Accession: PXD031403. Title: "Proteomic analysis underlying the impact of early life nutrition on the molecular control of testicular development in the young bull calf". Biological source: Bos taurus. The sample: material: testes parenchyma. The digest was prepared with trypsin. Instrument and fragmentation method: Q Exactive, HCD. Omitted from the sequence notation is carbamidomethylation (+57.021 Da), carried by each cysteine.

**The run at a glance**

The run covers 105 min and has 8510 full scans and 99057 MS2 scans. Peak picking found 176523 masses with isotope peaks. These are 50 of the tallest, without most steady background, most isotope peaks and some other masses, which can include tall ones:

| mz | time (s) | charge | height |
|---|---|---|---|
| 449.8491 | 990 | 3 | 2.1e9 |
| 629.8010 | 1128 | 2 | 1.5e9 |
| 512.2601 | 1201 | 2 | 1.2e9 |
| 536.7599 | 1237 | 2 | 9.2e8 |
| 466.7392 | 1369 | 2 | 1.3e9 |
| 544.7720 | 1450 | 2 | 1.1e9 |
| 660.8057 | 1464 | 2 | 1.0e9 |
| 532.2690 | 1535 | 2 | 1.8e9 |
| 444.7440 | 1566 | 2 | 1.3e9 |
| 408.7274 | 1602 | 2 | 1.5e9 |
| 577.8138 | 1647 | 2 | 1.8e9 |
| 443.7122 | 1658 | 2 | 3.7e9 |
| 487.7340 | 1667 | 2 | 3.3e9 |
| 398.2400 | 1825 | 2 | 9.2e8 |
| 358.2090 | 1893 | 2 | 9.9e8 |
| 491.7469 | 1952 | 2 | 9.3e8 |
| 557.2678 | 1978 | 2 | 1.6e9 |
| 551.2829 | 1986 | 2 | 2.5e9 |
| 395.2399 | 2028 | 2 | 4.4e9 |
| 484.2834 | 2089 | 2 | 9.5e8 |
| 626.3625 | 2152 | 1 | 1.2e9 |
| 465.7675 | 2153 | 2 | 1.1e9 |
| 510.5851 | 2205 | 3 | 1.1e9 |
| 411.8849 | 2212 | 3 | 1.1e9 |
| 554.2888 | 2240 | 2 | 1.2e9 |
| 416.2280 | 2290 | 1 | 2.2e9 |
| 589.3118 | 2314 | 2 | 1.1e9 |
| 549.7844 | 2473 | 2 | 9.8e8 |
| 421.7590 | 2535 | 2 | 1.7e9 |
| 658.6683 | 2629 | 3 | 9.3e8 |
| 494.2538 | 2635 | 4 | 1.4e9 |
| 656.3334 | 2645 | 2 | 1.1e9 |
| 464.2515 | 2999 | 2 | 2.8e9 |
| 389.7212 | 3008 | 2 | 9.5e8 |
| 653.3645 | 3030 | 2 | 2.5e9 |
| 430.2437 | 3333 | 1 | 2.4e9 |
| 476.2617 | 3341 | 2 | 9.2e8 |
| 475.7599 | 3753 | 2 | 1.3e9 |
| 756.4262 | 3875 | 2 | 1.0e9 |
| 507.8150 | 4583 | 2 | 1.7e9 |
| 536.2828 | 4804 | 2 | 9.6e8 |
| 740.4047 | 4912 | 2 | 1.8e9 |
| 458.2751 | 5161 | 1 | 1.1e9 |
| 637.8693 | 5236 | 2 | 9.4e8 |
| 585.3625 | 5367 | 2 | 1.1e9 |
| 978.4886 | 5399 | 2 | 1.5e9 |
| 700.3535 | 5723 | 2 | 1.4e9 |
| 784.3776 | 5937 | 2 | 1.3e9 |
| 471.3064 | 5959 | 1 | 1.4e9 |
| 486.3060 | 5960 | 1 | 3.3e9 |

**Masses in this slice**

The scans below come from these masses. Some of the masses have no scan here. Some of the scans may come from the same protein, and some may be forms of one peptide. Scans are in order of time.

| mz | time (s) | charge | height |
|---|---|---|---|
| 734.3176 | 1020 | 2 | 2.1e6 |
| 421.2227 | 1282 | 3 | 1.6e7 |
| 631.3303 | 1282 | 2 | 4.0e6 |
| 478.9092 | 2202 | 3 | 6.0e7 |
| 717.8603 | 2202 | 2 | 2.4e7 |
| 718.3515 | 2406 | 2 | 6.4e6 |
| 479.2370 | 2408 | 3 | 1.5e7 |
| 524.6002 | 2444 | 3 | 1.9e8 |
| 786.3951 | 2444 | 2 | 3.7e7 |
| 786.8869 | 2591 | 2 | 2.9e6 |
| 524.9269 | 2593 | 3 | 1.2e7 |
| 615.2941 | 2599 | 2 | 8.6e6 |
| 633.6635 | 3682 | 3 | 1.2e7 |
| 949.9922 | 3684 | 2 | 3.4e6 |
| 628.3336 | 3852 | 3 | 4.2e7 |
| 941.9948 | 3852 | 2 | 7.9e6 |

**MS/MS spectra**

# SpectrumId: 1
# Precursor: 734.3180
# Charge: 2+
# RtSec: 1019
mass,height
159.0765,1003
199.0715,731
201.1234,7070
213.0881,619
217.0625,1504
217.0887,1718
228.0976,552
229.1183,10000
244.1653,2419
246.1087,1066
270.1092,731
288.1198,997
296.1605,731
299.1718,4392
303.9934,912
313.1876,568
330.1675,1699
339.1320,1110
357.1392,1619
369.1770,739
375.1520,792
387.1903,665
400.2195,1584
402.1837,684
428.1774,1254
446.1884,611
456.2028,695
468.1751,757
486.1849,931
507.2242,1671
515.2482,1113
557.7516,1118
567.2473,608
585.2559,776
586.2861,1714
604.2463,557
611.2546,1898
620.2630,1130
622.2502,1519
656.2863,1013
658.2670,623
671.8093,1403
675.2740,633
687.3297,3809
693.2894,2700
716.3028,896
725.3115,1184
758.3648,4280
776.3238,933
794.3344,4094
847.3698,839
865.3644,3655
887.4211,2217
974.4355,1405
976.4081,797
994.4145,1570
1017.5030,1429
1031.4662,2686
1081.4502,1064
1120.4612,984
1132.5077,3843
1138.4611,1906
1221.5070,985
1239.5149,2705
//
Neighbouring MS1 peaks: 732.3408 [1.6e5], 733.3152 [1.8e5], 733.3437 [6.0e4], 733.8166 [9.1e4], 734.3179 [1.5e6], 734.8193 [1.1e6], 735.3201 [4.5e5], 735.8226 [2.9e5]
Likeliest peptide: VETGSEATADSCP[Oxidation]K (tentative, 40%)
From: Haptoglobin (HP, Q2TBU0), if the peptide is right
Ions assigned: 159.0765: int(TG) | 201.1234: a2 | 228.0976: int(TGS-H2O) | 229.1183: b2 | 246.1087: int(TGS) | 270.1092: int(ETG-H2O) | 288.1198: int(ETG) | 330.1675: b3 | 369.1770: b4-H2O | 375.1520: int(ETGS) | 387.1903: b4 | 402.1837: y3-H2O | 456.2028: b5-H2O | 507.2242: y4 | 585.2559: b6-H2O | 604.2463: y5-H2O | 611.2546: y12-H2O^2+ | 620.2630: y12^2+ | 622.2502: y5 | 656.2863: b7-H2O | 675.2740: y6-H2O | 693.2894: y6 | 725.3115: precursor-H2O^2+ | 776.3238: y7-H2O | 794.3344: y7 | 847.3698: y8-H2O | 865.3644: y8 | 976.4081: y9-H2O | 994.4145: y9 | 1081.4502: y10 | 1120.4612: y11-H2O | 1138.4611: y11 | 1221.5070: y12-H2O | 1239.5149: y12

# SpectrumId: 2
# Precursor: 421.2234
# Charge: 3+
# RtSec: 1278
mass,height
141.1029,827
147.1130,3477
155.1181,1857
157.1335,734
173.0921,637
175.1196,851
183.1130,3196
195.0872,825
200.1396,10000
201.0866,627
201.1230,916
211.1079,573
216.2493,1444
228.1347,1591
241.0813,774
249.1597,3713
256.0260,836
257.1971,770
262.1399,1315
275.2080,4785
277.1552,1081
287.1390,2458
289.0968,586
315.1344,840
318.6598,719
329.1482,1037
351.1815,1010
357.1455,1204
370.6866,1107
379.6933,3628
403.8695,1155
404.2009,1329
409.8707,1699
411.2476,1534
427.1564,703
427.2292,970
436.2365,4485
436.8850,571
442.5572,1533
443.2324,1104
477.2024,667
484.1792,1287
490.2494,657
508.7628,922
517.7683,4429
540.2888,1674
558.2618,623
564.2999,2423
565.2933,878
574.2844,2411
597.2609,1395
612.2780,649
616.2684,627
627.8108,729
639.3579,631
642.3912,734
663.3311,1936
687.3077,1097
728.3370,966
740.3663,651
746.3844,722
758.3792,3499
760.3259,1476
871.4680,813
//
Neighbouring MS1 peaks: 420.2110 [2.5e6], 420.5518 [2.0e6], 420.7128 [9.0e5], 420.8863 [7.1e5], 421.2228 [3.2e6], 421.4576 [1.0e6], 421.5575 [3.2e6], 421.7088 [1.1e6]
Likeliest peptide: NLYLGHSSDKK (firm, 99%)
From: Haptoglobin (HP, Q2TBU0)
Ions assigned: 147.1130: y1 | 195.0872: int(GH) | 200.1396: a2 | 211.1079: b2-NH3 | 228.1347: b2 | 249.1597: int(LY-CO) | 257.1971: y2-H2O | 275.2080: y2 | 277.1552: int(LY) | 351.1815: y6^2+ | 370.6866: y7-H2O^2+ | 379.6933: y7^2+ | 427.1564: int(HSSD) | 427.2292: y8-H2O^2+ | 436.2365: y8^2+ | 508.7628: y9-H2O^2+ | 517.7683: y9^2+ | 564.2999: y5 | 740.3663: y7-H2O | 758.3792: y7 | 871.4680: y8

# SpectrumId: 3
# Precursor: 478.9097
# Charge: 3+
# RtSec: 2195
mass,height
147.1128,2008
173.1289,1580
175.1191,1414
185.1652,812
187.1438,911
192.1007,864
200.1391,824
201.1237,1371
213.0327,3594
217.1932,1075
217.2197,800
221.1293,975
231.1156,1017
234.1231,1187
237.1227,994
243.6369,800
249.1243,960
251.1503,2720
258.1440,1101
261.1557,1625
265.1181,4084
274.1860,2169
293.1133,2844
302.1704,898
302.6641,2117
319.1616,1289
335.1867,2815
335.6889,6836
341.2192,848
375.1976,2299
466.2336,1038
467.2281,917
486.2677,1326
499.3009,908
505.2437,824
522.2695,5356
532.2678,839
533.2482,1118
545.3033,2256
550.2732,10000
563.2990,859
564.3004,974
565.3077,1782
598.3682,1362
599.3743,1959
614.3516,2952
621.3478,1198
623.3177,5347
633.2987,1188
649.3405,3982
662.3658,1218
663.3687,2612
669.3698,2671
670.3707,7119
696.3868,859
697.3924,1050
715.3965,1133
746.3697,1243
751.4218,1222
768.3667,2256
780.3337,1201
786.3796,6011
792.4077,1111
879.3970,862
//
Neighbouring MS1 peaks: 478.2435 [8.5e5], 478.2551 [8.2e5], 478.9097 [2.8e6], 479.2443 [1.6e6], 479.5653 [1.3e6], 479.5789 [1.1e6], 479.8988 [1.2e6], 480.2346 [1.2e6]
Likeliest peptide: LHAGNGVYTFNNK (firm, 99%)
From: Haptoglobin (HP, Q2TBU0)
Ions assigned: 147.1128: y1 | 251.1503: b2 | 261.1557: y2 | 375.1976: y3 | 505.2437: y4-NH3 | 522.2695: y4 | 532.2678: b6-H2O | 533.2482: b6-NH3 | 550.2732: b6 | 621.3478: a7 | 623.3177: y5 | 649.3405: b7 | 768.3667: y6-H2O | 786.3796: y6

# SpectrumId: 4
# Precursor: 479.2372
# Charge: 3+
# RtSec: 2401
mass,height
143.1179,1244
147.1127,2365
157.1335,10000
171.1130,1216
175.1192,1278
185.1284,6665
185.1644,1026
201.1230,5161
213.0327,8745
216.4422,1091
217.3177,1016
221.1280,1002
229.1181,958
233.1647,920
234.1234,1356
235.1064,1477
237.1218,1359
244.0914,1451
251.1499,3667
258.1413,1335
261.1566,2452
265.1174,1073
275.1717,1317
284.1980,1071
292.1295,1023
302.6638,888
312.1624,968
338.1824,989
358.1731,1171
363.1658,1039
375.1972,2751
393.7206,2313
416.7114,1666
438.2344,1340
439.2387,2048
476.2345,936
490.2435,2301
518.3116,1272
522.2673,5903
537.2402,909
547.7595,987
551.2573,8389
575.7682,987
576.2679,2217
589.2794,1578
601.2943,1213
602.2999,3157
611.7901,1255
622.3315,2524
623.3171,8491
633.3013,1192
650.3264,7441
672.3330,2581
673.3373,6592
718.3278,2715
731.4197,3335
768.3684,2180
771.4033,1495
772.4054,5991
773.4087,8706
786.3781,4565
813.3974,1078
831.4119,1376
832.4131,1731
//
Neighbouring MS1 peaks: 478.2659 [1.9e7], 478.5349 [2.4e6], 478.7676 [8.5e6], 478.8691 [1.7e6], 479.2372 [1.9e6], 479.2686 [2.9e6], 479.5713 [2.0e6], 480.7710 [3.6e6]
Against scan 3, this peptide measures about 0.98 Da heavier. Shared peaks include scan 3's b2, y1, y2, y3, y4, y5 and y6. Moved by the same mass: that scan's b6 to 551.2573, b7 to 650.3264.
Likeliest peptide: LHAGN[Deamidated]GVYTFNNK (good, 90%)
From: Haptoglobin (HP, Q2TBU0)
Ions assigned: 147.1127: y1 | 244.0914: int(AGN[Deamidated]) | 251.1499: b2 | 261.1566: y2 | 312.1624: y5^2+ | 358.1731: y3-NH3 | 363.1658: int(TFN) | 375.1972: y3 | 522.2673: y4 | 551.2573: b6 | 622.3315: a7 | 623.3171: y5 | 633.3013: b7-NH3 | 650.3264: b7 | 768.3684: y6-H2O | 786.3781: y6 | 813.3974: b8

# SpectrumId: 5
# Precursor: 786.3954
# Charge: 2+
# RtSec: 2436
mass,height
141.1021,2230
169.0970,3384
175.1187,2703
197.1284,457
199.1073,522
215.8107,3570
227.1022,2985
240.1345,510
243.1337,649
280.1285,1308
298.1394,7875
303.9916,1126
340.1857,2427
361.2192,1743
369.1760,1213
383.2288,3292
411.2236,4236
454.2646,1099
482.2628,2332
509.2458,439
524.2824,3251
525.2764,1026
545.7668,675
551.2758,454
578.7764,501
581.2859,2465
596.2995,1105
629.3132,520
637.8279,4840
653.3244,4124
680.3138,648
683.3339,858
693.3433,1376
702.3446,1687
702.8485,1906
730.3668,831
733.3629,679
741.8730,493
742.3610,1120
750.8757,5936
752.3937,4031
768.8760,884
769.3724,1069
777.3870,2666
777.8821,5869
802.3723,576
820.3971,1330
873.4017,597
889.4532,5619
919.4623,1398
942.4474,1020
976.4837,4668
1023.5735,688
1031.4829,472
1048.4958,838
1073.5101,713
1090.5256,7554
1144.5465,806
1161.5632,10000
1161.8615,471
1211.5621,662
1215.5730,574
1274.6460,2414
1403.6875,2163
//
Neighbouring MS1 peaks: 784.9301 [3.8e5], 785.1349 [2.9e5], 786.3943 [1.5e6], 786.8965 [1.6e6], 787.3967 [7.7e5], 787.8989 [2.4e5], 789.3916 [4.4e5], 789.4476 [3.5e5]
Likeliest peptide: APEIANSHVEYSVR (firm, 99%)
From: Haptoglobin (HP, Q2TBU0)
Ions assigned: 141.1021: a2 | 169.0970: b2 | 175.1187: y1 | 199.1073: int(PE-CO) | 227.1022: int(PE) | 243.1337: int(EI) | 280.1285: b3-H2O | 298.1394: b3 | 340.1857: int(PEI) | 361.2192: y3 | 383.2288: a4 | 411.2236: b4 | 454.2646: a5 | 482.2628: b5 | 524.2824: y4 | 545.7668: y9^2+ | 581.2859: y10^2+ | 596.2995: b6 | 629.3132: y11-NH3^2+ | 637.8279: y11^2+ | 653.3244: y5 | 683.3339: b7 | 693.3433: y12-H2O^2+ | 702.3446: y12^2+ | 702.8485: y12^2+ 13C | 741.8730: y13-H2O^2+ | 742.3610: y13-NH3^2+ | 750.8757: y13^2+ | 752.3937: y6 | 777.3870: precursor-H2O^2+ | 777.8821: precursor-NH3^2+ | 820.3971: b8 | 889.4532: y7 | 919.4623: b9 | 976.4837: y8 | 1031.4829: b10-NH3 | 1048.4958: b10 | 1090.5256: y9 | 1144.5465: y10-NH3 | 1161.5632: y10 | 1211.5621: b11 | 1274.6460: y11 | 1403.6875: y12

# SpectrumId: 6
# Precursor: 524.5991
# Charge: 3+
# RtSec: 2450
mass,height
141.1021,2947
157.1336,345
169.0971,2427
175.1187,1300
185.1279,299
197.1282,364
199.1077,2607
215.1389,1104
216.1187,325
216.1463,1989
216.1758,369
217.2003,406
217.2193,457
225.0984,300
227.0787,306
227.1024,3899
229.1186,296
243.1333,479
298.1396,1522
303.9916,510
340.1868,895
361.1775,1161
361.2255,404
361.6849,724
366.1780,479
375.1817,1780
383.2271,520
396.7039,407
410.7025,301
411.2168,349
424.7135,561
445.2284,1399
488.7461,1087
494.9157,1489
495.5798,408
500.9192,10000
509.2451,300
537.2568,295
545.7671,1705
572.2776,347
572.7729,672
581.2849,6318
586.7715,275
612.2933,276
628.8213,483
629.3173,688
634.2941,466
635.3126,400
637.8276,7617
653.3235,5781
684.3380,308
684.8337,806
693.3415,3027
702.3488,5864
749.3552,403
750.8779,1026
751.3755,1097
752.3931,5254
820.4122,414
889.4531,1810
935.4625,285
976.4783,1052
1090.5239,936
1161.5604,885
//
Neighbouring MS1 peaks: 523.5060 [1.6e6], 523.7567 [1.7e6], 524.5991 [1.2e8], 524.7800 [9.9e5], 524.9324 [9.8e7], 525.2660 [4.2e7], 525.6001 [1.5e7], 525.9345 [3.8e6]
The same neutral mass as scan 5, in a different charge state and at about the same time. The peaks in common include that scan's y8, y9, y9^2+, y10, y10^2+, y11^2+, y12^2+ and y13^2+.
Likeliest peptide: APEIANSHVEYSVR (firm, 99%)
From: Haptoglobin (HP, Q2TBU0)
Ions assigned: 141.1021: a2 | 157.1336: int(IA-CO) | 169.0971: b2 | 175.1187: y1 | 185.1279: int(IA) | 199.1077: int(PE-CO) | 215.1389: int(EI-CO) | 225.0984: int(SH) | 227.1024: int(PE) | 229.1186: int(VE) | 243.1333: int(EI) | 298.1396: b3 | 340.1868: int(PEI) | 366.1780: int(HVE) | 410.7025: b8^2+ | 445.2284: y7^2+ | 488.7461: y8^2+ | 500.9192: y13^3+ | 537.2568: y9-NH3^2+ | 545.7671: y9^2+ | 572.2776: y10-H2O^2+ | 572.7729: y10-NH3^2+ | 581.2849: y10^2+ | 628.8213: y11-H2O^2+ | 629.3173: y11-NH3^2+ | 635.3126: y5-H2O | 637.8276: y11^2+ | 653.3235: y5 | 693.3415: y12-H2O^2+ | 702.3488: y12^2+ | 750.8779: y13^2+ | 751.3755: y13^2+ 13C | 752.3931: y6 | 889.4531: y7 | 976.4783: y8 | 1090.5239: y9 | 1161.5604: y10

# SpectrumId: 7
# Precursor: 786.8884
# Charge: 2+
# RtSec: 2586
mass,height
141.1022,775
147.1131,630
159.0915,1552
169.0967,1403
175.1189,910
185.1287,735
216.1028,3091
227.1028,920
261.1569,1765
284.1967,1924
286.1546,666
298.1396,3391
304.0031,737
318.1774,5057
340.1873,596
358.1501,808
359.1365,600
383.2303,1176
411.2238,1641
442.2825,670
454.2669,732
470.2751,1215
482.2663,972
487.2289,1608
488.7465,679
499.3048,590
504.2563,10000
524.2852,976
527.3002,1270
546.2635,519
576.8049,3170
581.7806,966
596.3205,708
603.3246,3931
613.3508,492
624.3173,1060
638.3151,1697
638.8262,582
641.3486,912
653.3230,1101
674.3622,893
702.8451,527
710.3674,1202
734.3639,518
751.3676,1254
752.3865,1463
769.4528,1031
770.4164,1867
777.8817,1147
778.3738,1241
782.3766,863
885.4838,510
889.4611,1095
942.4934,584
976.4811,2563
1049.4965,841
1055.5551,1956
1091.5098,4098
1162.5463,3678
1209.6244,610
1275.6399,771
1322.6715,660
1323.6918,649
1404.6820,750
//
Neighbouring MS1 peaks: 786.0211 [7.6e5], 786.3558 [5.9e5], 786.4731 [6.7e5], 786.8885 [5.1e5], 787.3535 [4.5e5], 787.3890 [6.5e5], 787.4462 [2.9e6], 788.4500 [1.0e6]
Compared with scan 5, the neutral mass is about 0.99 Da heavier. The peaks in common include that scan's b4, b5, y1, y4, y5, y6, y7 and y8. Moved by the same mass, divided by the ion's charge: that scan's b10 to 1049.4965, y9 to 1091.5098, y9^2+ to 546.2635, y10 to 1162.5463, y10^2+ to 581.7806.
Likeliest peptide: APEIAN[Deamidated]SHVEYSVR (firm, 99%)
From: Haptoglobin (HP, Q2TBU0)
Ions assigned: 141.1022: a2 | 169.0967: b2 | 175.1189: y1 | 298.1396: b3 | 340.1873: int(PEI) | 383.2303: a4 | 411.2238: b4 | 454.2669: a5 | 482.2663: b5 | 488.7465: y8^2+ | 524.2852: y4 | 546.2635: y9^2+ | 581.7806: y10^2+ | 638.3151: y11^2+ | 653.3230: y5 | 702.8451: y12^2+ | 751.3676: y13^2+ | 752.3865: y6 | 777.8817: precursor-H2O^2+ | 778.3738: precursor-NH3^2+ | 889.4611: y7 | 976.4811: y8 | 1049.4965: b10 | 1091.5098: y9 | 1162.5463: y10 | 1275.6399: y11 | 1404.6820: y12

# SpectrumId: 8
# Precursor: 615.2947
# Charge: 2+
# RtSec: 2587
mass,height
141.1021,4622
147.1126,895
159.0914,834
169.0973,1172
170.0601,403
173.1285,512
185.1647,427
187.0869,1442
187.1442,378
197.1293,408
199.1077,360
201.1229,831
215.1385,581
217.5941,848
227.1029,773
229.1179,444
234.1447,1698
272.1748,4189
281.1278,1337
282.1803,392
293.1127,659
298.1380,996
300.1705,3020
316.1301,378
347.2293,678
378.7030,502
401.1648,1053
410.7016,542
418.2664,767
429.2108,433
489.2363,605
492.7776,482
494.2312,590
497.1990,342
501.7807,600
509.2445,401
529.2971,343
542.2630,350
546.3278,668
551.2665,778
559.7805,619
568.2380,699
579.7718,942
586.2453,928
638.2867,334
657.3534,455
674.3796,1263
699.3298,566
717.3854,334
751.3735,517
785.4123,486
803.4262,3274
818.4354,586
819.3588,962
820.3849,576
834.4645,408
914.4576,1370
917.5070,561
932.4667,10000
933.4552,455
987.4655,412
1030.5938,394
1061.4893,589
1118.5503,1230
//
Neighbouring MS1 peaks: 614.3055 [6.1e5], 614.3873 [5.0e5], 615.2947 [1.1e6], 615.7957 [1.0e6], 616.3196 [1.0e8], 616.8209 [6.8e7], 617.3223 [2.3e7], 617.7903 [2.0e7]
Relative to scan 6, the neutral mass is about 342.20 Da lighter. The peaks in common include scan 6's b2, b3 and b8^2+. Moved by the same mass, divided by the ion's charge: that scan's y10 to 819.3588 (y7 here), y13^2+ to 579.7718 (y10^2+ here).
Likeliest peptide: APEIANSHVEY (tentative, 50%)
From: Haptoglobin (HP, Q2TBU0), if the peptide is right
Ions assigned: 141.1021: a2 | 169.0973: b2 | 293.1127: y2-H2O | 298.1380: b3 | 410.7016: b8^2+ | 579.7718: y10^2+ | 819.3588: y7 | 820.3849: b8 | 1061.4893: y9

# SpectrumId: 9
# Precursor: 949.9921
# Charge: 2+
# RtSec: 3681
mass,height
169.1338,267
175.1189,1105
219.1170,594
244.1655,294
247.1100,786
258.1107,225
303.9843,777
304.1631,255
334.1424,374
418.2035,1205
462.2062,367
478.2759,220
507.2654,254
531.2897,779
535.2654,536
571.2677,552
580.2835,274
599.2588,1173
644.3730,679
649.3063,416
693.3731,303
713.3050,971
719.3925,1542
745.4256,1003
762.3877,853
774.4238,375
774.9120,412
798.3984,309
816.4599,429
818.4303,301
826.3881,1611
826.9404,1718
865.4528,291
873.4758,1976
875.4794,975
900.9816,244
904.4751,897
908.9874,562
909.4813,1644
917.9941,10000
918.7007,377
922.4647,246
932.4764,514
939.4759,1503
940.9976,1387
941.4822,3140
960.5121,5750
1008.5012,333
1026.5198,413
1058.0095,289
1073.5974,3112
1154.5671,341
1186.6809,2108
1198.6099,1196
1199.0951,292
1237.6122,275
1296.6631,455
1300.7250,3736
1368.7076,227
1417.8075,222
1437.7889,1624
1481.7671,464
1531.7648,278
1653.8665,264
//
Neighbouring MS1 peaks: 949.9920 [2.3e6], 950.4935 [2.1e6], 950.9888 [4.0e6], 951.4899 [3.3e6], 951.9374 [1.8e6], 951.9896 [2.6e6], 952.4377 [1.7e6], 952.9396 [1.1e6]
Likeliest peptide: M[Oxidation]VSQHNLISGATLINER (firm, 99%)
From: Haptoglobin (HP, Q2TBU0)
Ions assigned: 175.1189: y1 | 219.1170: a2 | 247.1100: b2 | 304.1631: y2 | 334.1424: b3 | 418.2035: y3 | 462.2062: b4 | 478.2759: int(HNLI) | 531.2897: y4 | 535.2654: b5-CH4SO | 571.2677: a5 | 599.2588: b5 | 644.3730: y5 | 649.3063: b6-CH4SO | 713.3050: b6 | 719.3925: y13^2+ | 745.4256: y6 | 762.3877: b7-CH4SO | 774.4238: y14-H2O^2+ | 774.9120: y14-NH3^2+ | 798.3984: b15^2+ | 816.4599: y7 | 818.4303: y15-NH3^2+ | 826.3881: b7 | 826.9404: y15^2+ | 873.4758: y8 | 875.4794: b8-CH4SO | 917.9941: precursor-CH4SO^2+ | 939.4759: b8 | 940.9976: precursor-H2O^2+ | 941.4822: precursor-NH3^2+ | 960.5121: y9 | 1008.5012: b9-H2O | 1026.5198: b9 | 1073.5974: y10 | 1154.5671: b11 | 1186.6809: y11 | 1237.6122: b12-H2O | 1300.7250: y12 | 1368.7076: b13 | 1437.7889: y13 | 1481.7671: b14

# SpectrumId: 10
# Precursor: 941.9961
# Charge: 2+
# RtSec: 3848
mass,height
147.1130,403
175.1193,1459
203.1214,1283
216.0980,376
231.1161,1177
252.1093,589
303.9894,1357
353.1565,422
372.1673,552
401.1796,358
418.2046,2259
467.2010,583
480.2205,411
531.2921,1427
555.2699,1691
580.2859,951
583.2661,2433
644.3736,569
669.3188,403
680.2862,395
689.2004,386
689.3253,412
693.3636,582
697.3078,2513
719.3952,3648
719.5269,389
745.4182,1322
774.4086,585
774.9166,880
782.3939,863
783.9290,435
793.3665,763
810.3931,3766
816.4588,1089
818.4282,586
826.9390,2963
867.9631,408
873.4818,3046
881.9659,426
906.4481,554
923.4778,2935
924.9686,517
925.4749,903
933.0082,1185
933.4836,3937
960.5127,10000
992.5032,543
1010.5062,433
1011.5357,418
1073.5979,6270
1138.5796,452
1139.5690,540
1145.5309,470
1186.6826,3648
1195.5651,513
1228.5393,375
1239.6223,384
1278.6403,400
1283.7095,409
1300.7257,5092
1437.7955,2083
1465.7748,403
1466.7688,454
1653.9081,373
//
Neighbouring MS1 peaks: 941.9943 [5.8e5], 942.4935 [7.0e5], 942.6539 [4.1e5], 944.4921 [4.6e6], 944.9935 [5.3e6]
Against scan 9, this peptide measures about 15.99 Da lighter. Recurring here: that scan's y8, y9, y10, y11, y12, y13, y13^2+ and y15^2+. Shifted by that mass: that scan's b2 to 231.1161, b5 to 583.2661, b6 to 697.3078, b7 to 810.3931, b8 to 923.4778.
Likeliest peptide: MVSQHNLISGATLINER (firm, 99%)
From: Haptoglobin (HP, Q2TBU0)
Ions assigned: 175.1193: y1 | 203.1214: a2 | 216.0980: int(SQ) | 231.1161: b2 | 252.1093: int(HN) | 353.1565: int(SQH) | 401.1796: y3-NH3 | 418.2046: y3 | 467.2010: int(SQHN) | 531.2921: y4 | 555.2699: a5 | 583.2661: b5 | 644.3736: y5 | 669.3188: a6 | 680.2862: b6-NH3 | 697.3078: b6 | 719.3952: y13^2+ | 745.4182: y6 | 774.9166: y14-NH3^2+ | 782.3939: a7 | 793.3665: b7-NH3 | 810.3931: b7 | 816.4588: y7 | 818.4282: y15-NH3^2+ | 826.9390: y15^2+ | 867.9631: y16-NH3^2+ | 873.4818: y8 | 906.4481: b8-NH3 | 923.4778: b8 | 933.4836: precursor-NH3^2+ | 960.5127: y9 | 992.5032: b9-H2O | 1010.5062: b9 | 1073.5979: y10 | 1138.5796: b11 | 1186.6826: y11 | 1239.6223: b12 | 1283.7095: y12-NH3 | 1300.7257: y12 | 1437.7955: y13 | 1465.7748: b14 | 1466.7688: b14 13C

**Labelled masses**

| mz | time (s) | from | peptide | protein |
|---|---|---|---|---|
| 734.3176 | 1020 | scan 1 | VETGSEATADSCP[Oxidation]K (only a guess) | HP, if the peptide is right |
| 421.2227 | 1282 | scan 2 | NLYLGHSSDKK | HP |
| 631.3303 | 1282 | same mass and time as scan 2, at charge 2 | NLYLGHSSDKK | HP |
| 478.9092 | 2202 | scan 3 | LHAGNGVYTFNNK | HP |
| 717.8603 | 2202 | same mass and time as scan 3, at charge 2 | LHAGNGVYTFNNK | HP |
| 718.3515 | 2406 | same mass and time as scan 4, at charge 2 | LHAGN[Deamidated]GVYTFNNK | HP |
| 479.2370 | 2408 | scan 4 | LHAGN[Deamidated]GVYTFNNK | HP |
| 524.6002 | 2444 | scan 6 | APEIANSHVEYSVR | HP |
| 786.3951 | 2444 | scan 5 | APEIANSHVEYSVR | HP |
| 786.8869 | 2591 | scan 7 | APEIAN[Deamidated]SHVEYSVR | HP |
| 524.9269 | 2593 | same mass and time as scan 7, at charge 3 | APEIAN[Deamidated]SHVEYSVR | HP |
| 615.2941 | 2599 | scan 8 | APEIANSHVEY (uncertain) | HP, if the peptide is right |
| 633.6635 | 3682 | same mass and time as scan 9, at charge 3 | M[Oxidation]VSQHNLISGATLINER | HP |
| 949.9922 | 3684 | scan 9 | M[Oxidation]VSQHNLISGATLINER | HP |
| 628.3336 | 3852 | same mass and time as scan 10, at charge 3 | MVSQHNLISGATLINER | HP |
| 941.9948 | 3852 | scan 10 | MVSQHNLISGATLINER | HP |

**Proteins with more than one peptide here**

- Scans 2, 3, 4, 5, 6, 7, 9 and 10: 4 peptides of Haptoglobin (HP, Q2TBU0). These scans cover residues 33-46, 55-67, 174-190 and 198-208 of its 401 residues. Scans 1 and 8 may belong here too.